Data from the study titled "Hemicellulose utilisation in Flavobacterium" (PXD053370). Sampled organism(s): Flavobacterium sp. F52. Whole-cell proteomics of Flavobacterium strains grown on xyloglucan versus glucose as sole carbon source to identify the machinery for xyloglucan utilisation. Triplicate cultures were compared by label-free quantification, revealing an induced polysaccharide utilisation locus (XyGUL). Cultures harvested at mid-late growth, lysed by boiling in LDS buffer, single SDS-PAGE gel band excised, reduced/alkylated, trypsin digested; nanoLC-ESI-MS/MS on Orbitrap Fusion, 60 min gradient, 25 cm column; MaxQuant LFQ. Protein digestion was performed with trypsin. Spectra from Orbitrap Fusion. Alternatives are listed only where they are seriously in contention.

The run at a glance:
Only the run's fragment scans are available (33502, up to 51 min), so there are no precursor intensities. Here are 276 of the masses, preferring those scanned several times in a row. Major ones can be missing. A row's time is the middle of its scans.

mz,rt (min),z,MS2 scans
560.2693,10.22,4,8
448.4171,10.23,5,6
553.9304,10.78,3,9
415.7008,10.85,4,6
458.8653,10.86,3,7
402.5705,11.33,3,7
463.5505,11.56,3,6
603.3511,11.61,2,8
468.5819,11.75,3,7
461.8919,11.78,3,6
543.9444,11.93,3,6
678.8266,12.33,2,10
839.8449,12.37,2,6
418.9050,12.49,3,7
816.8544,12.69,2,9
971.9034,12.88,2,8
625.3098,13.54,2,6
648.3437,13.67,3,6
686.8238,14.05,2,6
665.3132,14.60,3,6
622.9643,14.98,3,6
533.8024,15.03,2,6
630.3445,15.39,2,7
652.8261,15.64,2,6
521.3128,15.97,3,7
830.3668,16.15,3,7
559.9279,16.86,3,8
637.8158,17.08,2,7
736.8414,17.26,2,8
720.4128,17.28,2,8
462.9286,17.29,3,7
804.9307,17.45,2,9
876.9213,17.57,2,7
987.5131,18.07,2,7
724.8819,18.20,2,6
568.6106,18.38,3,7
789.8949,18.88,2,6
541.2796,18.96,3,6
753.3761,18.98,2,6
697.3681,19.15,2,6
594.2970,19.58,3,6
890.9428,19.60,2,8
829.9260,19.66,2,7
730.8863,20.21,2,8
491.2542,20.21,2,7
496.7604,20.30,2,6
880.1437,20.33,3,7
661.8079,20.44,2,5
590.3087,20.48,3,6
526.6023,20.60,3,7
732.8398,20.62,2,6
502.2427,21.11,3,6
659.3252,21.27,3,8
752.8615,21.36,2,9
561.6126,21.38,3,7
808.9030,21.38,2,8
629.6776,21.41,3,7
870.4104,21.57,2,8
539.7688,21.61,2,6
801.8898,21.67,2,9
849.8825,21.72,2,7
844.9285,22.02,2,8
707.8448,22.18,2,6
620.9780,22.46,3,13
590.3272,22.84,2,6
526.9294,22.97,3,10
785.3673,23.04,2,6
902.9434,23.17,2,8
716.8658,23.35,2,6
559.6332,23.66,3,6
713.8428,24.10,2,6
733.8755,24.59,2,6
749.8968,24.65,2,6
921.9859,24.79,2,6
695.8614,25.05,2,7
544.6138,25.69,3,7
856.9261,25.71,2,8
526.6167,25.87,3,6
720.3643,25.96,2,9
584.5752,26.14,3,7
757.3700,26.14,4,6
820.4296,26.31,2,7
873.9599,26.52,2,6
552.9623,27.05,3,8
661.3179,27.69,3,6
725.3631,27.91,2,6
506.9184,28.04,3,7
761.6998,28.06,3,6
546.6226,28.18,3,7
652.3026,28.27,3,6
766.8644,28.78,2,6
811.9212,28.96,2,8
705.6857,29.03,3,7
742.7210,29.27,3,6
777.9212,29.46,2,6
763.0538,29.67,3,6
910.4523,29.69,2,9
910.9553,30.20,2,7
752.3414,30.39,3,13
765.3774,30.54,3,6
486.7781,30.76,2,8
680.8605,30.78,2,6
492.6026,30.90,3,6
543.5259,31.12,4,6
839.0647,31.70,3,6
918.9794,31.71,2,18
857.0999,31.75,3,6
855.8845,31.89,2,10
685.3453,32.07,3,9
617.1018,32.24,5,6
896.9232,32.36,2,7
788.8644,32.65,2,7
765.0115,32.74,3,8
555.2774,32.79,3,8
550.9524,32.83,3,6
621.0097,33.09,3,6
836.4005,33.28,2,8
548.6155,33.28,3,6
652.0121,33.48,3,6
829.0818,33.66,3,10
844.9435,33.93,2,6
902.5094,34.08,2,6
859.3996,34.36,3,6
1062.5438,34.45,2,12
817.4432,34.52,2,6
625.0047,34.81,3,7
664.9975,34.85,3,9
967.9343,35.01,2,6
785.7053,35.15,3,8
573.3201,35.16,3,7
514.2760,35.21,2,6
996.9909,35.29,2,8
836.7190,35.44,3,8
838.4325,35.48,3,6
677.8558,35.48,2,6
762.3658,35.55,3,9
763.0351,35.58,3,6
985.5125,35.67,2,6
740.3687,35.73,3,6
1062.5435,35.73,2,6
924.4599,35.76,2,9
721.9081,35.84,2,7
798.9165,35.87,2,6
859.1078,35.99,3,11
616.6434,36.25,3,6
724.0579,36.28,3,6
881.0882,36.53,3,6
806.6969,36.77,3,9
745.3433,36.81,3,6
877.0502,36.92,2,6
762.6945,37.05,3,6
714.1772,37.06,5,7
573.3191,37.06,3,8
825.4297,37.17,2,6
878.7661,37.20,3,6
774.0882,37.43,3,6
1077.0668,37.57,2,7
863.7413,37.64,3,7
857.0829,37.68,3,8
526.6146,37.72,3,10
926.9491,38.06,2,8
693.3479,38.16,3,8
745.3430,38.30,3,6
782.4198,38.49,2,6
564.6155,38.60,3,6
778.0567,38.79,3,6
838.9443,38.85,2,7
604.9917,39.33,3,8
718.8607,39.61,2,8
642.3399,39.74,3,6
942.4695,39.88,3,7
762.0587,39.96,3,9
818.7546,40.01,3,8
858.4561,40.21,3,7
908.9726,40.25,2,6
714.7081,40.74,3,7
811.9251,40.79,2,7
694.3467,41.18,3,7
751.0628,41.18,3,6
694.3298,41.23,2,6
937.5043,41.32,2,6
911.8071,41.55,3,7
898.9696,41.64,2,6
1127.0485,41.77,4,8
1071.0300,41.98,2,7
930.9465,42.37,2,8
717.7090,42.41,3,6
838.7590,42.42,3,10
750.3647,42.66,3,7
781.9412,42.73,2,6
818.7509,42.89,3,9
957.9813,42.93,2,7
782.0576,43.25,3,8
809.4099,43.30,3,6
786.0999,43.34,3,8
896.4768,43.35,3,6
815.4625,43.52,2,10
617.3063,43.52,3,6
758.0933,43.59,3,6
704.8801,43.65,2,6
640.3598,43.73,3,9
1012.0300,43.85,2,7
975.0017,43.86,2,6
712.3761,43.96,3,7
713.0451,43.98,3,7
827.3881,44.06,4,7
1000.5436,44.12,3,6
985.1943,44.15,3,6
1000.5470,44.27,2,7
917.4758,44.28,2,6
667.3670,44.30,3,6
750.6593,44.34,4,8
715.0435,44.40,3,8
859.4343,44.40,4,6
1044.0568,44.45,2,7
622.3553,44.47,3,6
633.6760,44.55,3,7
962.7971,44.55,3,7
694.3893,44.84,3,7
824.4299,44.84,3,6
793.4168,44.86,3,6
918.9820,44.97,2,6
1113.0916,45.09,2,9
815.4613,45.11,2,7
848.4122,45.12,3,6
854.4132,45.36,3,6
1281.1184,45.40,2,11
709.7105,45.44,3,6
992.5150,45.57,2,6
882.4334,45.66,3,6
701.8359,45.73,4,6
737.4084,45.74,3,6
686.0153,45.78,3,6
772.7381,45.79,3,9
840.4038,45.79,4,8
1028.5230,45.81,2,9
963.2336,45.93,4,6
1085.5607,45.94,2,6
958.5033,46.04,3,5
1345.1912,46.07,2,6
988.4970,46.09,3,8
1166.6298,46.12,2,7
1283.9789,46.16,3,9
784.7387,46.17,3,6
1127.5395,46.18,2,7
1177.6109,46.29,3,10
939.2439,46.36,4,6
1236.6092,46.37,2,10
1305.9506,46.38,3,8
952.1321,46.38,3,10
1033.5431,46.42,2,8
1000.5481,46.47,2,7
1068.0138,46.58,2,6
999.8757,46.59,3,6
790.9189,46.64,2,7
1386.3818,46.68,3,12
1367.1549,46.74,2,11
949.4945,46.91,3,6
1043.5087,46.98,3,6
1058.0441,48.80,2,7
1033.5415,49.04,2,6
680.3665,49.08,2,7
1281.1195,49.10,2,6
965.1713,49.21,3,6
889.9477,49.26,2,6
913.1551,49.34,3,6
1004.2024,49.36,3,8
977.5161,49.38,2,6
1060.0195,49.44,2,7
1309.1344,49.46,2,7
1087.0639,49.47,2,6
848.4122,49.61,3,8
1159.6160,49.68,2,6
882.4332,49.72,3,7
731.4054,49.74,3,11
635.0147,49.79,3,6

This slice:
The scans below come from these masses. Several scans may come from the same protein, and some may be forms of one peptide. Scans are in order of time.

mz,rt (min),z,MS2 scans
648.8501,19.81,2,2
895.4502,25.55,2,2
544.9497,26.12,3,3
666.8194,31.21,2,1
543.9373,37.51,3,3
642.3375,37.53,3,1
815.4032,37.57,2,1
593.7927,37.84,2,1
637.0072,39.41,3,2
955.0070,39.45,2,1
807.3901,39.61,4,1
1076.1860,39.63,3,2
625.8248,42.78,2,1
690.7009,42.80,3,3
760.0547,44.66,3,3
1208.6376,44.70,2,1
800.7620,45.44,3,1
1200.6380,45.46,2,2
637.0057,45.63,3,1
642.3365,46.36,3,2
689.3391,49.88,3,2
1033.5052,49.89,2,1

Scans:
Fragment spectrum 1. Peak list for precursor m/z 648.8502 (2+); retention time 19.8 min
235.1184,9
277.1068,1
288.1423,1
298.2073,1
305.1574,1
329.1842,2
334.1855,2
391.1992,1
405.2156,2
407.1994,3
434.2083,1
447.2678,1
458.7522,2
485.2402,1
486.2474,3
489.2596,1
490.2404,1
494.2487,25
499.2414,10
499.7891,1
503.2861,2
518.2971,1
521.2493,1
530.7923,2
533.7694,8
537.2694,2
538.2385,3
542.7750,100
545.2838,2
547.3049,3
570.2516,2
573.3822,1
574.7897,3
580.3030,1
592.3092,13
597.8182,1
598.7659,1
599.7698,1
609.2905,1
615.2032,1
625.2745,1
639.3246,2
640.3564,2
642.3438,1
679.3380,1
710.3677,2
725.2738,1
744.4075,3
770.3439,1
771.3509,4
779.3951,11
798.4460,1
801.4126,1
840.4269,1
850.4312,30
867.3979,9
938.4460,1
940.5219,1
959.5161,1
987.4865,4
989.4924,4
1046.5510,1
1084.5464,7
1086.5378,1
Top candidate: IVPHATMSIEAK (confidence 0.65); LVPHATMSIEAK (confidence 0.30)
Mass alone cannot separate the I and L versions.
Protein: DnaK suppressor protein (yocK, A0A1G5CMW6, Flavobacterium anhuiense)
What each peak is for the leading candidate: int(PH) (235.12) | y3-H2O+ (329.18) | int(VPH) (334.19) | int(PHAT) (407.20) | b4+ (447.27) | y9-H2O++ (485.24) | y9++ (494.25) | y10-H2O++ (533.77) | int(PHATM) (538.24) | y10++ (542.78) | y5+ (547.30) | y11++ (592.31) | int(PHATMS) (625.27) | y7+ (779.40) | y8+ (850.43) | y9+ (987.49) | y10+ (1084.55)

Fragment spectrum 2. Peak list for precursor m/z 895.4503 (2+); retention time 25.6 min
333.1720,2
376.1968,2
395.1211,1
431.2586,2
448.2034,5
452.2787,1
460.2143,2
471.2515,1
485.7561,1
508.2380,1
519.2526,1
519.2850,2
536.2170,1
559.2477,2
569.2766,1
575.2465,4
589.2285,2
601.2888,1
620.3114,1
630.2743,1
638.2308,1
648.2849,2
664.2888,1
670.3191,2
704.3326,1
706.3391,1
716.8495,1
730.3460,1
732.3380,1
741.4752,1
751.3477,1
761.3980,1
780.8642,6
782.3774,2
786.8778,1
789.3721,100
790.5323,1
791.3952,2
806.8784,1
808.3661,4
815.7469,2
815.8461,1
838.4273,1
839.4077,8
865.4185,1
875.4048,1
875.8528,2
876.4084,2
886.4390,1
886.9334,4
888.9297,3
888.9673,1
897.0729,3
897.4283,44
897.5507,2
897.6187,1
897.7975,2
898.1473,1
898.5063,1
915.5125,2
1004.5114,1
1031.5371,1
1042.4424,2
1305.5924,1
Top candidate: IVPNFTDKNLAEDGEK (confidence 0.90)
What each peak is: y3+ (333.17) | y4+ (448.20) | int(PNFT) (460.21) | int(DKNL) (471.25) | int(PNFTD) (575.25) | y11-H2O++ (601.29) | y6-H2O+ (630.27) | y6+ (648.28) | y13-NH3++ (732.34) | y14-NH3++ (780.86) | y14++ (789.37) | y8+ (875.40) | prec-H2O++ (886.44) | prec-NH3++ (886.93)

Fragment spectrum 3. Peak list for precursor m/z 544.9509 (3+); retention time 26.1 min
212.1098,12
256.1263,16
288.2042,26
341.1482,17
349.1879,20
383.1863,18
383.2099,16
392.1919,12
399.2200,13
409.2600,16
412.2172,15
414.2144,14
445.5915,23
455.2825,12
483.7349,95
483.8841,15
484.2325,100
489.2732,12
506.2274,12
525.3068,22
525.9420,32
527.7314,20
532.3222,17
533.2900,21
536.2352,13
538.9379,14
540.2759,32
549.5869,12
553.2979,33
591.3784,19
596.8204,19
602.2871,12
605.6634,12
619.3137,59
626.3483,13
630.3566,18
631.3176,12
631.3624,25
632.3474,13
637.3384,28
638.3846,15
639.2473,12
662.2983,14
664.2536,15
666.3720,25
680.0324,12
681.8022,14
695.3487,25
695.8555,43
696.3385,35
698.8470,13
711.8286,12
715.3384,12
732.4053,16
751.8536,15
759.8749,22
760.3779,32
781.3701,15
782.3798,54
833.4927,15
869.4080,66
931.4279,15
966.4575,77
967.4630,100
Top candidate: no reliable match
Several fragments fit a peptide of similar m/z: GPGEVLLPSYGSGDKR, charge 3, m/z 544.61; its peaks: b4+ (341.15) | b6+ (553.30) | y6+ (619.31) | y7+ (782.38) | y8+ (869.41) | y9+ (966.46)

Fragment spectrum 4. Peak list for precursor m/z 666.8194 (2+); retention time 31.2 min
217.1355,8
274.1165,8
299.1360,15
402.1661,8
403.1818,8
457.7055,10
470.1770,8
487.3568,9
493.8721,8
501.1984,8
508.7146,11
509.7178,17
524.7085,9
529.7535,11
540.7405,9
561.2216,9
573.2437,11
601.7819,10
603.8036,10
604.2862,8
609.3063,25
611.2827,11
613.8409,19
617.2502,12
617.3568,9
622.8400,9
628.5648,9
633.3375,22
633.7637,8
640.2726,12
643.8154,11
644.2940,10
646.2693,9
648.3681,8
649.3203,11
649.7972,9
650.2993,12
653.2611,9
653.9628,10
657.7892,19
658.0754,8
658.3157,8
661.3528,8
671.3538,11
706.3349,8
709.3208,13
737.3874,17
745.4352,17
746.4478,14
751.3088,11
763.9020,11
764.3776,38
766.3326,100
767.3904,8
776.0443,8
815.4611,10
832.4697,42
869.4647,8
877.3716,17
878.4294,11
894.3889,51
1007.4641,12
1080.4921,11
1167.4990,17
Top candidate: DPLENMGAQMVK (confidence 0.90)
What each peak is: y11++ (609.31) | y6+ (633.34) | y7+ (764.38) | y8+ (878.43) | y9+ (1007.46)

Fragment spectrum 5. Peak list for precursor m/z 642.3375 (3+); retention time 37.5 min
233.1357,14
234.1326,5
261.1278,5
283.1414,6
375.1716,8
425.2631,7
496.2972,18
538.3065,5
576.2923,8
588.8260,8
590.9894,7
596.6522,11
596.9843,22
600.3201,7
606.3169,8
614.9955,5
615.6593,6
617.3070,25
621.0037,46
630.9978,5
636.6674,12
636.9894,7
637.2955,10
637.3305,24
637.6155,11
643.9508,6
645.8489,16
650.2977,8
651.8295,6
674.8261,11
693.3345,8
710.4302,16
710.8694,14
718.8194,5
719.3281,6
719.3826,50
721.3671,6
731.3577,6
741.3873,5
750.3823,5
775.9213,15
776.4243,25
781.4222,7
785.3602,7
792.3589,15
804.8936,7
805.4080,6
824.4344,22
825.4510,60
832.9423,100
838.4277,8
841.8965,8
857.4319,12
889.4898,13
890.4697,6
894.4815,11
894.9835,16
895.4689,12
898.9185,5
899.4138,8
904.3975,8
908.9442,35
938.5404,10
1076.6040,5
Top candidate: M(ox)INLFNTHIDTLAIHR (confidence 0.99)
What each peak is: a2+ (233.14) | b2+ (261.13) | b3+ (375.17) | y3+ (425.26) | y4+ (496.30) | y9++ (538.31) | y10++ (588.83) | b5-H2O+ (617.31) | prec-CH4SO+++ (621.00) | prec-NH3+++ (636.67) | y11-NH3++ (637.33) | y11++ (645.85) | b11-NH3++ (650.30) | y6+ (710.43) | y12-NH3++ (710.87) | y12++ (719.38) | b6-H2O+ (731.36) | y13++ (775.92) | y13++ M+1 (776.42) | y14-NH3++ (824.43) | y7+ (825.45) | y14++ (832.94) | y15++ (889.49) | y8+ (938.54)

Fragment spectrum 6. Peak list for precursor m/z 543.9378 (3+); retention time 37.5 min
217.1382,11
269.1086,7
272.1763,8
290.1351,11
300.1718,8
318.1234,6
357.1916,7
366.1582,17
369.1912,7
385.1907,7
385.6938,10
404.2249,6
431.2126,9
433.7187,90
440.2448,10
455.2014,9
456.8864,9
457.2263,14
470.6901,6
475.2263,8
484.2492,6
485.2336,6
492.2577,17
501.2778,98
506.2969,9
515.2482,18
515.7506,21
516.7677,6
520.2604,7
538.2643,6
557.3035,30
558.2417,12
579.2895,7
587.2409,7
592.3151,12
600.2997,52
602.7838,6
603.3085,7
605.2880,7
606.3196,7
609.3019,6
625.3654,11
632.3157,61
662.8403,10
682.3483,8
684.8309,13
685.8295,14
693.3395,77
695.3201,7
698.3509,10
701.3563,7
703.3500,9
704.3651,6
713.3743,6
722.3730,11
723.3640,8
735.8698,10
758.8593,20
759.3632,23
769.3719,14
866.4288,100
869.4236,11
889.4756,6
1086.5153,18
Top candidate: IMWLGYPHMPTGAR (confidence 0.99)
Protein: Aminotransferase (SAMN02927916_4340, A0ABY0M669, Flavobacterium anhuiense)
What each peak is: a2+ (217.14) | int(WL-CO) (272.18) | int(WL) (300.17) | int(MW) (318.12) | int(WLG) (357.19) | int(PHM) (366.16) | y7++ (385.19) | y4+ (404.22) | b3+ (431.21) | y8++ (433.72) | int(GYPH) (455.20) | y5-NH3+ (484.25) | y5+ (501.28) | y9++ (515.25) | y9++ M+1 (515.75) | prec-NH3+++ (538.26) | y11++ (600.30) | y6+ (632.32) | y12-NH3++ (684.83) | y12++ (693.34) | y13++ (758.86) | y13++ M+1 (759.36) | y7+ (769.37) | y8+ (866.43) | y10+ (1086.52)

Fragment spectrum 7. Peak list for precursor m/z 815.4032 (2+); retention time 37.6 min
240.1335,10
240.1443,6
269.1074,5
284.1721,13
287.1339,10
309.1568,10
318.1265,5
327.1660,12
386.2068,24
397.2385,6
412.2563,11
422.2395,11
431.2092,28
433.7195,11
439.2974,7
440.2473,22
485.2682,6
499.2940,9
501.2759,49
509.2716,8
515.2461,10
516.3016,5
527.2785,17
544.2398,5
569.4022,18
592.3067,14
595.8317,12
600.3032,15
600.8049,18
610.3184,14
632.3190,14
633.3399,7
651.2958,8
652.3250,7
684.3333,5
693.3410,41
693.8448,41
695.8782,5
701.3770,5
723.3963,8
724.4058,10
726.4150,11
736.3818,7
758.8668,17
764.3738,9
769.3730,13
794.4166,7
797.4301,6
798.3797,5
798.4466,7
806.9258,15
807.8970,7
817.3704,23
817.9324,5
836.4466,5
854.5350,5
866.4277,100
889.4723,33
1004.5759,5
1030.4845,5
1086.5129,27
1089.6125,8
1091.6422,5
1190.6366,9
The same neutral mass as scan 6, at another charge and at about the same time. Shared peaks include scan 6's y7+, y8+, y8++, y9++, y10+, y11++, y12++ and y13++.
Top candidate: IMWLGYPHMPTGAR (confidence 0.99)
Protein: Aminotransferase (SAMN02927916_4340, A0ABY0M669, Flavobacterium anhuiense)
What each peak is: int(PTGA) (327.17) | b3+ (431.21) | y8++ (433.72) | y5+ (501.28) | y9++ (515.25) | y11++ (600.30) | y11++ M+1 (600.80) | y6+ (632.32) | y12-H2O++ (684.33) | y12++ (693.34) | y12++ M+1 (693.84) | a6+ (736.38) | y13++ (758.87) | b6+ (764.37) | y7+ (769.37) | y8+ (866.43) | y10+ (1086.51)

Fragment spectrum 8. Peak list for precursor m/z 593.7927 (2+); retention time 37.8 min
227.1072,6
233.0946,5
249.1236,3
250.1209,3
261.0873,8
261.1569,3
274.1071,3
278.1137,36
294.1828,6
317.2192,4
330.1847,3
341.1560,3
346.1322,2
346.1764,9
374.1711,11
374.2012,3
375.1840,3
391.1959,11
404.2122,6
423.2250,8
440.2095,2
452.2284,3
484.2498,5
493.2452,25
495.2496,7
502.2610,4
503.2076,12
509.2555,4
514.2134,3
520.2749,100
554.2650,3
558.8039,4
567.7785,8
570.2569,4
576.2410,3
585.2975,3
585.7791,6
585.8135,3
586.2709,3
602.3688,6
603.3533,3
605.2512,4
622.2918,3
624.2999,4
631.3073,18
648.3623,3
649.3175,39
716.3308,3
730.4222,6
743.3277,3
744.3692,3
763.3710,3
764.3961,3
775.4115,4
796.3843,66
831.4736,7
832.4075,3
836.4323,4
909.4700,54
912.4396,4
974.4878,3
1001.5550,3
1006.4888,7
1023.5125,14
Top candidate: YNLFEPEFK (confidence 0.99)
What each peak is: a2+ (250.12) | b2-NH3+ (261.09) | int(LF) (261.16) | b2+ (278.11) | y2+ (294.18) | b3-NH3+ (374.17) | b3+ (391.20) | y3+ (423.23) | y4-H2O+ (502.26) | y4+ (520.27) | y5-H2O+ (631.31) | y5+ (649.32) | y6+ (796.38) | y7+ (909.47) | y8-NH3+ (1006.49) | y8+ (1023.51)

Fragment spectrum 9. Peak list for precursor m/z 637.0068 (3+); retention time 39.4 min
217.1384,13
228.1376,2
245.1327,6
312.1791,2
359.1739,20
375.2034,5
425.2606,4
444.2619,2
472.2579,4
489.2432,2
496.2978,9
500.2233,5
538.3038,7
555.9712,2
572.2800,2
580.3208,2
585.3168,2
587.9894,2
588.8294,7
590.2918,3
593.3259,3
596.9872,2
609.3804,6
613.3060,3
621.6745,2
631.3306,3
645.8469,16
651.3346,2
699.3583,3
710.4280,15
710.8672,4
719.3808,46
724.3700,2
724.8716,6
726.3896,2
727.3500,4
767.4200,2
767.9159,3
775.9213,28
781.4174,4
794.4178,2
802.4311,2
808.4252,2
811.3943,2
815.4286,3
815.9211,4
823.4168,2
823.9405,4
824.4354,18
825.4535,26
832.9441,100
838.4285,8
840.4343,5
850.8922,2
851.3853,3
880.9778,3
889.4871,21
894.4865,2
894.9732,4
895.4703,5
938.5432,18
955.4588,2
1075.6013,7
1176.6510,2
Compared with scan 5, this peptide measures about 15.99 Da lighter. Recurring here: that scan's y8+, y9++, y10++, y11++, y12++, y13++, y14++ and y15++. Moved by the same mass: scan 5's b2+ to 245.13, b3+ to 359.17.
Top candidate: MINLFNTHIDTLAIHR (confidence 0.99)
What each peak is: a2+ (217.14) | b2+ (245.13) | y2+ (312.18) | b3+ (359.17) | int(NLF) (375.20) | y3+ (425.26) | a4+ (444.26) | b4+ (472.26) | int(NLFN) (489.24) | y4+ (496.30) | int(FNTH) (500.22) | y9++ (538.30) | y10-NH3++ (580.32) | y10++ (588.83) | y15+++ (593.33) | y5+ (609.38) | prec-NH3+++ (631.33) | y11++ (645.85) | y6+ (710.43) | y12-NH3++ (710.87) | y12++ (719.38) | y13-NH3++ (767.42) | y13-NH3++ M+1 (767.92) | y13++ (775.92) | y7-NH3+ (808.43) | y14-H2O++ (823.94) | y14-NH3++ (824.44) | y7+ (825.45) | y14++ (832.94) | y15-NH3++ (880.98) | y15++ (889.49) | y8+ (938.54) | y9+ (1075.60) | y10+ (1176.65)

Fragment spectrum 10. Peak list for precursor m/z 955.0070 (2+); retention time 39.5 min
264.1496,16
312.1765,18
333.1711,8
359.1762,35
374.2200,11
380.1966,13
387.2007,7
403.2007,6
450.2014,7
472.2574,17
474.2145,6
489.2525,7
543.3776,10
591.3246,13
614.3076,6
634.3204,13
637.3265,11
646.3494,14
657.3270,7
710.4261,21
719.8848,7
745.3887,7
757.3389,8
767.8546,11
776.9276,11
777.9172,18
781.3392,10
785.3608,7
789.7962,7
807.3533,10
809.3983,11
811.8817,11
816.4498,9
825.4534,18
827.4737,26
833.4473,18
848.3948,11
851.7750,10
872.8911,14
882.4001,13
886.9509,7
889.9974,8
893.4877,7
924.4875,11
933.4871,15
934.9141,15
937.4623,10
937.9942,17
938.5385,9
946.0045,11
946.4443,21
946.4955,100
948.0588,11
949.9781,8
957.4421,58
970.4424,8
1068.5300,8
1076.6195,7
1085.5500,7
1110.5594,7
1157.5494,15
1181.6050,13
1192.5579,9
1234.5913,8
The same neutral mass as scan 9, in a different charge state and at about the same time. Recurring here: that scan's b3+, b4+, y2+, y6+, y7+ and y8+.
Top candidate: MINLFNTHIDTLAIHR (confidence 0.90)
What each peak is: y2+ (312.18) | b3+ (359.18) | b4+ (472.26) | y6+ (710.43) | y7+ (825.45) | y8+ (938.54) | prec-H2O++ (946.00) | prec-NH3++ (946.50)

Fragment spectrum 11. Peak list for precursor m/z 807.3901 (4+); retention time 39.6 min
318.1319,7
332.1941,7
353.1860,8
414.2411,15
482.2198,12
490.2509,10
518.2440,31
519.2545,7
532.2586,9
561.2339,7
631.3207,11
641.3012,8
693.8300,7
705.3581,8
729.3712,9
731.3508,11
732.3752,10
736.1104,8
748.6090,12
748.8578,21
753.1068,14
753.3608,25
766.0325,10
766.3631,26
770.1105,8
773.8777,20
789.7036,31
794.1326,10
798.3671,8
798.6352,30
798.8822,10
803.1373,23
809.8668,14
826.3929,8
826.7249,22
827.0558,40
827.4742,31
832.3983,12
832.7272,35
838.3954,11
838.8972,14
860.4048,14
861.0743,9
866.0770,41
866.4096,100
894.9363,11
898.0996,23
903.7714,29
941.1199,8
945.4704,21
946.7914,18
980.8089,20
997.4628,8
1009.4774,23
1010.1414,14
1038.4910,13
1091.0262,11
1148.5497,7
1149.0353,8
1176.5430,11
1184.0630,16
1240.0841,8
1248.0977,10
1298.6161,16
Top candidate: LSSTELTQADYQTIEHQMEGHPWVIANK (confidence 0.99)
What each peak is: y3+ (332.19) | y7++ (414.24) | a5+ (490.25) | b5+ (518.24) | b6+ (631.32) | y12++ (705.36) | b7+ (732.38) | y19+++ (766.03) | y19+++ M+1 (766.36) | y13++ (773.88) | y20+++ (789.70) | prec-NH3++++ (803.14) | y7+ (827.47) | y21+++ (832.40) | y14++ (838.40) | y14++ M+1 (838.90) | y22+++ (866.08) | y22+++ M+1 (866.41) | y15++ (894.94) | y23+++ (903.77) | y16++ (945.47) | y24+++ (946.79) | y26+++ (1009.48) | y27+++ (1038.49) | y18++ (1091.03) | y19++ (1148.55) | y20++ (1184.06) | b22-H2O++ (1240.08) | y21++ (1248.10) | y22++ (1298.62)

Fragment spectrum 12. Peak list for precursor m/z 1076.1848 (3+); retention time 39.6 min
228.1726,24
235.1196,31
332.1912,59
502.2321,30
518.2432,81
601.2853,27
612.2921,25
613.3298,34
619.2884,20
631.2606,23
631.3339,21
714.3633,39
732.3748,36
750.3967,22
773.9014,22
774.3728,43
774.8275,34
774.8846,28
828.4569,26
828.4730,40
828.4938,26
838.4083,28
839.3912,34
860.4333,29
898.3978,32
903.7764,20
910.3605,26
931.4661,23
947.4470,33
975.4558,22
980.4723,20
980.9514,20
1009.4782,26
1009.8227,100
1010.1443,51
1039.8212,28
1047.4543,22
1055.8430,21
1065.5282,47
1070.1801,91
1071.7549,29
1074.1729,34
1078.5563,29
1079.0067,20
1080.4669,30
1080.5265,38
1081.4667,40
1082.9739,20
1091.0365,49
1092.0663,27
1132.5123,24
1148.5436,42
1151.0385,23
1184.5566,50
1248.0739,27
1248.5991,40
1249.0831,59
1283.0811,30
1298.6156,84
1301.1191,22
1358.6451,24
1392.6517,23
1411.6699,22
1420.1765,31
Same neutral mass as scan 11, at another charge and at about the same time. Recurring here: scan 11's b7+, y3+, y14++, y18++, y19++, y21++, y22++ and y26+++.
Top candidate: LSSTELTQADYQTIEHQMEGHPWVIANK (confidence 0.90)
What each peak is: y3+ (332.19) | b5+ (518.24) | b6-H2O+ (613.33) | b6+ (631.33) | b7-H2O+ (714.36) | b7+ (732.37) | y14++ (838.41) | b8+ (860.43) | b9+ (931.47) | y25+++ (980.47) | y26+++ (1009.48) | prec-H2O+++ (1070.18) | y18++ (1091.04) | y19++ (1148.54) | y21++ (1248.07) | b22++ (1249.08) | y22++ (1298.62) | y12-NH3+ (1392.65)

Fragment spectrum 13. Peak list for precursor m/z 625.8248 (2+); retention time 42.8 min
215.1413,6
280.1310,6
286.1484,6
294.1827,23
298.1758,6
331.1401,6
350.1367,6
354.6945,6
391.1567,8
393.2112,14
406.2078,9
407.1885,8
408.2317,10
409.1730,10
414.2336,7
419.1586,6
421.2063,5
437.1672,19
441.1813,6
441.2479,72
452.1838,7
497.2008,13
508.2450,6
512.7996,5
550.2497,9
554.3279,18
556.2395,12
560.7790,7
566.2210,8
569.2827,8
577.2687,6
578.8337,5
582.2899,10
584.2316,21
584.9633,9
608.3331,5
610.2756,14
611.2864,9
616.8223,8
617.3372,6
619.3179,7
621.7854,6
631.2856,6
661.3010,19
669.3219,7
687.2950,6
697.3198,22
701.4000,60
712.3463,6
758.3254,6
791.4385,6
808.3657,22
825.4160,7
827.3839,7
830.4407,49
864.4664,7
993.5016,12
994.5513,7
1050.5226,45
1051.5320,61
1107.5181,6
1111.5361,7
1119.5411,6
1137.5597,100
Top candidate: ISGYEFIFFK (confidence 0.99)
What each peak is: y2+ (294.18) | a4+ (393.21) | b4+ (421.21) | int(SGYE) (437.17) | y3+ (441.25) | int(GYEF) (497.20) | b5+ (550.25) | y4+ (554.33) | y9++ (569.28) | prec-H2O++ (616.82) | a6+ (669.32) | b6+ (697.32) | y5+ (701.40) | y6+ (830.44) | y7+ (993.50) | y8+ (1050.52) | y9-H2O+ (1119.54) | y9+ (1137.56)

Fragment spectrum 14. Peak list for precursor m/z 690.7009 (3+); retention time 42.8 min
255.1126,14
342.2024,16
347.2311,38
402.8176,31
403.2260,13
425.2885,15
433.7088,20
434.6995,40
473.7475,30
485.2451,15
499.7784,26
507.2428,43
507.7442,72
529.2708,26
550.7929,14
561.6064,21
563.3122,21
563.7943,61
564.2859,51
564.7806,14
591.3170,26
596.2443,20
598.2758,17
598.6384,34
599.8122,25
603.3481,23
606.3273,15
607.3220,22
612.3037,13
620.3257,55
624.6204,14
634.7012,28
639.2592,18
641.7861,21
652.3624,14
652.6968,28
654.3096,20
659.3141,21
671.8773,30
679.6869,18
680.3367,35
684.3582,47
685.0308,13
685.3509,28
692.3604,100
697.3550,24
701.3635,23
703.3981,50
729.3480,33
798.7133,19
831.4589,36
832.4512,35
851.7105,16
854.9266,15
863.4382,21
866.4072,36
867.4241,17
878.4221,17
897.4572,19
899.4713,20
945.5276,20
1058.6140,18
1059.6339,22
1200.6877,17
Top candidate: DRSELQHFIIQLQDSIK (confidence 0.90)
What each peak is: b2-NH3+ (255.11) | y3+ (347.23) | b7++ (433.71) | b8++ (507.24) | b9++ (563.79) | b10++ (620.33) | y16+++ (652.36) | y16+++ M+1 (652.70) | b11++ (684.36) | prec-NH3+++ (685.03) | y6+ (703.40) | b6+ (729.35) | y7+ (831.46) | b7+ (866.41) | b15-NH3++ (897.46)

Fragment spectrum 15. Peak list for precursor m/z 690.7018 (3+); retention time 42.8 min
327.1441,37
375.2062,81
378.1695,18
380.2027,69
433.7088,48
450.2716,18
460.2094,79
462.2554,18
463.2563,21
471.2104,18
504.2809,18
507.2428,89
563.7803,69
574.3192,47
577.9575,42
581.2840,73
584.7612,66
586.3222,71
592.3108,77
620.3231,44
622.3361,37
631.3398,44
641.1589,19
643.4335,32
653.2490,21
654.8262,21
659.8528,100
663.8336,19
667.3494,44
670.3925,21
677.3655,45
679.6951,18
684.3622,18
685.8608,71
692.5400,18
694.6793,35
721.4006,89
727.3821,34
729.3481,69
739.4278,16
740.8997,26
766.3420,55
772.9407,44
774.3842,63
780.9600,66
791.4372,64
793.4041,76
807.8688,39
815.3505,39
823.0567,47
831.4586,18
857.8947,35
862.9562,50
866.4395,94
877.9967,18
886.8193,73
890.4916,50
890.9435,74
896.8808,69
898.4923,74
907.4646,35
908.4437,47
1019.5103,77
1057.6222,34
Same precursor as scan 14 and at about the same time. Recurring here: that scan's b6+, b7++, b8++, b9++, b10++, b11++ and y7+.
Top candidate: DRSELQHFIIQLQDSIK (confidence 0.90)
What each peak is: b7++ (433.71) | y4+ (462.26) | b8++ (507.24) | b9++ (563.78) | b10++ (620.32) | b11++ (684.36) | b6+ (729.35) | b12++ (740.90) | y7+ (831.46) | y9+ (1057.62)

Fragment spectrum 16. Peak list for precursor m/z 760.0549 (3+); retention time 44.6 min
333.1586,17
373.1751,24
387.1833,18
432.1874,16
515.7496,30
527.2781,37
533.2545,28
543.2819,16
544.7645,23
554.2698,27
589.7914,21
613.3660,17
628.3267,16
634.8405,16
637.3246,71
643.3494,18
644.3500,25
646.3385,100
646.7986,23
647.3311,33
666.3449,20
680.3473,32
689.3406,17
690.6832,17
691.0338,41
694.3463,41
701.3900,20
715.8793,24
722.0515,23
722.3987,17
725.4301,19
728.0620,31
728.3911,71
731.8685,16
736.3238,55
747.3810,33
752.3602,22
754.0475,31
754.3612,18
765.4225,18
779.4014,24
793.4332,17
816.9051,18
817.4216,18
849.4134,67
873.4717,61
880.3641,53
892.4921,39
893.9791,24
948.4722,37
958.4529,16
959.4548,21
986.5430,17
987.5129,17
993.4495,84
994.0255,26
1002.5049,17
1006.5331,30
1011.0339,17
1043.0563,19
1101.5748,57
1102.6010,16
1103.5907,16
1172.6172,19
Top candidate: DKEDTFSGLLADLNLIQEEK (confidence 0.99)
What each peak is: b3+ (373.18) | y3-H2O+ (387.18) | y4+ (533.25) | b10-H2O++ (544.76) | y5-H2O+ (628.33) | y11-NH3++ (634.84) | y11++ (643.35) | y5+ (646.34) | b12++ (646.80) | b13-H2O++ (694.35) | b6+ (736.32) | prec-H2O+++ (754.05) | b15++ (816.91) | y7+ (873.47) | b8+ (880.36) | y8+ (986.54) | b9+ (993.45) | y9+ (1101.57) | y10+ (1172.62)

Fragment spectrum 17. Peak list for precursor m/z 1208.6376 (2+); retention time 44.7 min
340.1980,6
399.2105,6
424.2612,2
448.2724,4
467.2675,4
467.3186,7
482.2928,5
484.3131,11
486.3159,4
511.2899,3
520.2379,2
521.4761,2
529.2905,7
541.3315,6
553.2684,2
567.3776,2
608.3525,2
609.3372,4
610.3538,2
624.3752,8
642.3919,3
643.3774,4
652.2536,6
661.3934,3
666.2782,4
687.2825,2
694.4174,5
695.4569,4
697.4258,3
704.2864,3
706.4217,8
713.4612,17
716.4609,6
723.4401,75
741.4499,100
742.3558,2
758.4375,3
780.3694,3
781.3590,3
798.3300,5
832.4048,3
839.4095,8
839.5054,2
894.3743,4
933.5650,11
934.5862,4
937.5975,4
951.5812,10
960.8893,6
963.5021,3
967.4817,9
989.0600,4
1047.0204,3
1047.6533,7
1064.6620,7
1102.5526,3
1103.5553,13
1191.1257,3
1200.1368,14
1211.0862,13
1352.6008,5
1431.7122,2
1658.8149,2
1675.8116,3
Top candidate: LVLGTGTVPILPDFVDLNEM(ox)EK (confidence 0.90)
What each peak is: b5+ (484.31) | b6+ (541.33) | b7-H2O+ (624.38) | b7+ (642.39) | y5+ (666.28) | b8-H2O+ (723.44) | b8+ (741.45) | y13-NH3++ (781.36) | y7+ (894.37) | b10-H2O+ (933.57) | b10+ (951.58) | b11+ (1064.66) | y20++ (1102.55) | prec-NH3++ (1200.14) | y11+ (1352.60) | y14-NH3+ (1658.81) | y14+ (1675.81)

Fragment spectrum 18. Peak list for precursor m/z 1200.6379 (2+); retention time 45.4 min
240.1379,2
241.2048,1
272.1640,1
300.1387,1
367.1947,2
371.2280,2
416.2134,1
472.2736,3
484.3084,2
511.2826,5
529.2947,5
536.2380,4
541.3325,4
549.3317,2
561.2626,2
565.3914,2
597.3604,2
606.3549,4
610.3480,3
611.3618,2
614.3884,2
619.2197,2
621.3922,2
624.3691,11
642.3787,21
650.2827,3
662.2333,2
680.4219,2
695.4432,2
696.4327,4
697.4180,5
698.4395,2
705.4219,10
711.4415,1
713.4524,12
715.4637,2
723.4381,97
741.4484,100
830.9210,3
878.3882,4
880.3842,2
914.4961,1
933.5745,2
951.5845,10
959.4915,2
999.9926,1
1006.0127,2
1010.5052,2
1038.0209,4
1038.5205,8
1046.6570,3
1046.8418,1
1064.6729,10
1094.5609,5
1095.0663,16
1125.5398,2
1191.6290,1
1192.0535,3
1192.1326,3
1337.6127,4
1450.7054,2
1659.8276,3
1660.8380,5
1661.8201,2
Against scan 17, the neutral mass is about 16.00 Da lighter. Recurring here: scan 17's b5+, b6+, b7+, b8+, b10+ and b11+. Moved by the same mass, divided by the ion's charge: scan 17's y5+ to 650.28, y7+ to 878.39, y14+ to 1659.83, y20++ to 1094.56.
Top candidate: LVLGTGTVPILPDFVDLNEMEK (confidence 0.99)
What each peak is: int(VLGT) (371.23) | b5+ (484.31) | y4+ (536.24) | b6+ (541.33) | a7+ (614.39) | b7-H2O+ (624.37) | b7+ (642.38) | y5+ (650.28) | a8+ (713.45) | b8-H2O+ (723.44) | b8+ (741.45) | y7+ (878.39) | b10-H2O+ (933.57) | b10+ (951.58) | y19++ (1038.02) | y19++ M+1 (1038.52) | b11-H2O+ (1046.66) | b11+ (1064.67) | y20++ (1094.56) | prec-H2O++ (1191.63) | prec-NH3++ (1192.13) | y14+ (1659.83)

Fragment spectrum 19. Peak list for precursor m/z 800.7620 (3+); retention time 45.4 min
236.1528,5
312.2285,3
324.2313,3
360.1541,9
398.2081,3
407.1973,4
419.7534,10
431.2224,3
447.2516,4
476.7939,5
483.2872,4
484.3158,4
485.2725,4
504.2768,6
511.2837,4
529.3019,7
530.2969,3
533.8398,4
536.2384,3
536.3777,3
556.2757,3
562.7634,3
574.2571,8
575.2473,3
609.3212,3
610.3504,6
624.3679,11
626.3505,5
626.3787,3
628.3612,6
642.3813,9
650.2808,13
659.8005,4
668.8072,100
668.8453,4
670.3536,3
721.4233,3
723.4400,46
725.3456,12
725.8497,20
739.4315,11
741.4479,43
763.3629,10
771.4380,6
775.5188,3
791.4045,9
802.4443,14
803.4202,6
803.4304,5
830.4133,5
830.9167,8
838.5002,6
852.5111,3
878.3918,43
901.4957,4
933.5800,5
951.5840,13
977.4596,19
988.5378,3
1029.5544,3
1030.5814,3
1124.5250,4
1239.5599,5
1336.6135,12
The same neutral mass as scan 18, in a different charge state and at about the same time. The peaks in common include that scan's b5+, b7+, b8+, b10+, y4+, y5+ and y7+.
Top candidate: LVLGTGTVPILPDFVDLNEMEK (confidence 0.99)
What each peak is: int(PDF) (360.15) | y3+ (407.20) | b5+ (484.32) | y4+ (536.24) | y9++ (562.76) | b7-H2O+ (624.37) | b7+ (642.38) | y5+ (650.28) | y11-H2O++ (659.80) | y11++ (668.81) | b8-H2O+ (723.44) | y12++ (725.35) | y12++ M+1 (725.85) | b8+ (741.45) | y6+ (763.36) | y14++ (830.41) | y14++ M+1 (830.92) | b9+ (838.50) | y7+ (878.39) | b10-H2O+ (933.58) | b10+ (951.58) | y8+ (977.46) | y9+ (1124.53) | y10+ (1239.56) | y11+ (1336.61)

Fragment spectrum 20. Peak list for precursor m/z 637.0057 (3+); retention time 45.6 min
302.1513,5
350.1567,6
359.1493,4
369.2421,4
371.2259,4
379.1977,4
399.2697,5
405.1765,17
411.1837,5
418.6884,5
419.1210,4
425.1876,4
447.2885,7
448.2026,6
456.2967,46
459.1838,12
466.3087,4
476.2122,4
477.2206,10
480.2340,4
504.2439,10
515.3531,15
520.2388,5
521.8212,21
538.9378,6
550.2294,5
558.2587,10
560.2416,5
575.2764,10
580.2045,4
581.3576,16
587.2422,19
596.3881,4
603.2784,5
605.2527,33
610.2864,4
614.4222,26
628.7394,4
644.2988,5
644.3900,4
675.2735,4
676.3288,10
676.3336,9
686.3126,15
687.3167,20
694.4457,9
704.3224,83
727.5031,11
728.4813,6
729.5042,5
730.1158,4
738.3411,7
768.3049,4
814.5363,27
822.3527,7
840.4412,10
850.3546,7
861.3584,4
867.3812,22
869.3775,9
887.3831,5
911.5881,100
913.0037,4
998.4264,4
Top candidate: EAFEQVYMPSLVALIAK (confidence 0.99)
What each peak is: int(SLVA) (371.23) | int(FEQ) (405.18) | y9-H2O++ (447.29) | y9++ (456.30) | b4-H2O+ (459.18) | int(AFEQ) (476.21) | int(FEQV) (504.24) | y5+ (515.35) | int(EQVY) (520.24) | y10++ (521.82) | b5-H2O+ (587.24) | b5+ (605.25) | y6+ (614.42) | a6+ (676.33) | b6-H2O+ (686.31) | b6+ (704.32) | y7+ (727.50) | y8+ (814.54) | b7-NH3+ (850.35) | b7+ (867.38) | y9+ (911.59) | b8+ (998.43)

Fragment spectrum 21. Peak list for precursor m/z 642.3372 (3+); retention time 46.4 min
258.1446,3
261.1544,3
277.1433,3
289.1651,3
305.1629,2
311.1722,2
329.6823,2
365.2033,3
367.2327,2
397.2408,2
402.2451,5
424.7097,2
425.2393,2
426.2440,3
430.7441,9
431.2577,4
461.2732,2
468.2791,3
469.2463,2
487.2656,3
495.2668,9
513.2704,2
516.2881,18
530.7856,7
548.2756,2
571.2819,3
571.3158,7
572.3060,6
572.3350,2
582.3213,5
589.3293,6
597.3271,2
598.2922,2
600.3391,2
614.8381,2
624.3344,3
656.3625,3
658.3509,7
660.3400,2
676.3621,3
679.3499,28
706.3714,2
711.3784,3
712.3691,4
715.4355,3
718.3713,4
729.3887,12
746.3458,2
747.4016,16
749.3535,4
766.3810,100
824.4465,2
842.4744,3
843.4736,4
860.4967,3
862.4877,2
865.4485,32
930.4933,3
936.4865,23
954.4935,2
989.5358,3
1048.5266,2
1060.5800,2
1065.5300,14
Top candidate: QSLLFSALEAVSYNINR (confidence 0.90)
What each peak is: int(AVS) (258.14) | y2+ (289.17) | b3-H2O+ (311.17) | y3+ (402.25) | y7-NH3++ (424.71) | b4-NH3+ (425.24) | int(SLLF) (461.27) | y4+ (516.29) | b5-H2O+ (571.32) | b5-NH3+ (572.31) | b5+ (589.33) | b6-H2O+ (658.35) | y12-NH3++ (660.34) | b6+ (676.36) | y5+ (679.35) | b7-H2O+ (729.39) | b7+ (747.40) | y6-NH3+ (749.35) | y6+ (766.38) | b8-H2O+ (842.47) | b8+ (860.50) | y7+ (865.45) | y8+ (936.49) | b9+ (989.54) | y9+ (1065.53)

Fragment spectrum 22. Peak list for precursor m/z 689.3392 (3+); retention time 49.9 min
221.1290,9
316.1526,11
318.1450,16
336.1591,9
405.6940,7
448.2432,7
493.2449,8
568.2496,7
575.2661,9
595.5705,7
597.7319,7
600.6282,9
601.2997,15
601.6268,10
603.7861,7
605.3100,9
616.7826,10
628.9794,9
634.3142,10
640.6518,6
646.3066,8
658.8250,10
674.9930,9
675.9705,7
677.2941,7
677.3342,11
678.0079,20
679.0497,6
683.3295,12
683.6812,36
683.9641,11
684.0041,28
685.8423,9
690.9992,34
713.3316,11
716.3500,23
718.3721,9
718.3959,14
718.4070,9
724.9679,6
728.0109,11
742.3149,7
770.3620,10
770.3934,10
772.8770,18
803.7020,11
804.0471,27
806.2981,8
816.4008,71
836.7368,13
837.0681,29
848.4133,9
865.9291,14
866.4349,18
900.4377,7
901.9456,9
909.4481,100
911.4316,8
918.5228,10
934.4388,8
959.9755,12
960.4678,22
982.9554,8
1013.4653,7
Top candidate: FTSVSIDVTMHSSDEVIAK (confidence 0.99)
What each peak is: a2+ (221.13) | int(SID) (316.15) | b3-H2O+ (318.15) | b3+ (336.16) | y9++ (493.24) | y12++ (658.83) | prec-H2O+++ (683.33) | y13++ (716.35) | y14++ (772.88) | y15++ (816.40) | y16++ (865.93) | y16++ M+1 (866.43) | y17-H2O++ (900.44) | y17++ (909.45) | y18++ (959.98) | b18++ (960.47)

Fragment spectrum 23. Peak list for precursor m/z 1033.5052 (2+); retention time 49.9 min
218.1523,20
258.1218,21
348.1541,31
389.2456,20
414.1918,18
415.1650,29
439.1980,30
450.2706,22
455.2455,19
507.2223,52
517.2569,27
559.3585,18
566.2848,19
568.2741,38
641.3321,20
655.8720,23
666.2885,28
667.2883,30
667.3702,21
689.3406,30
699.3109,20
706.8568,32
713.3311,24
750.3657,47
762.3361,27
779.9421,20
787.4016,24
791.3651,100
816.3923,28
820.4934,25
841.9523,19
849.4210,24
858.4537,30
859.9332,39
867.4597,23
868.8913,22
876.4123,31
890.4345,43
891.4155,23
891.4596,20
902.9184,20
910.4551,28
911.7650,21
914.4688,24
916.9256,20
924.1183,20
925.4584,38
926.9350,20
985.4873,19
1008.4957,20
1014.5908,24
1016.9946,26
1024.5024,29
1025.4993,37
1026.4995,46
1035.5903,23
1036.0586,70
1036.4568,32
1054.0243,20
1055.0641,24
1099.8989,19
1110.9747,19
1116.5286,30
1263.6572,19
Top candidate: FTSVSIDVTMHSSDEVIAK (confidence 0.90)
What each peak is: y2+ (218.15) | b7+ (750.37) | y15++ (816.39) | b8+ (849.42) | y9+ (985.49) | prec-H2O++ (1024.50) | y10+ (1116.53)

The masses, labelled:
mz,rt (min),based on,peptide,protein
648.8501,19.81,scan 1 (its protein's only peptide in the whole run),IVPHATMSIEAK (I or L uncertain),yocK (rests on one peptide)
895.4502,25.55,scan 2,IVPNFTDKNLAEDGEK,-
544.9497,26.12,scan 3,unknown,-
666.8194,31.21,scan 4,DPLENMGAQMVK,-
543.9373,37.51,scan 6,IMWLGYPHMPTGAR,Aminotransferase (A0ABY0M669)
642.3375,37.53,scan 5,M(ox)INLFNTHIDTLAIHR,-
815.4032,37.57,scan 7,IMWLGYPHMPTGAR,Aminotransferase (A0ABY0M669)
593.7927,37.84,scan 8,YNLFEPEFK,-
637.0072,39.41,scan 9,MINLFNTHIDTLAIHR,-
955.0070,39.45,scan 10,MINLFNTHIDTLAIHR,-
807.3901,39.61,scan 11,LSSTELTQADYQTIEHQMEGHPWVIANK,-
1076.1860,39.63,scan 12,LSSTELTQADYQTIEHQMEGHPWVIANK,-
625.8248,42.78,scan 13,ISGYEFIFFK,-
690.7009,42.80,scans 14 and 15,DRSELQHFIIQLQDSIK,-
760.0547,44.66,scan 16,DKEDTFSGLLADLNLIQEEK,-
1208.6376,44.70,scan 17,LVLGTGTVPILPDFVDLNEM(ox)EK,-
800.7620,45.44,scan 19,LVLGTGTVPILPDFVDLNEMEK,-
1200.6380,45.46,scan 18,LVLGTGTVPILPDFVDLNEMEK,-
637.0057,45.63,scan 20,EAFEQVYMPSLVALIAK,-
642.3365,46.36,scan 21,QSLLFSALEAVSYNINR,-
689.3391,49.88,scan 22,FTSVSIDVTMHSSDEVIAK,-
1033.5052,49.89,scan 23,FTSVSIDVTMHSSDEVIAK,-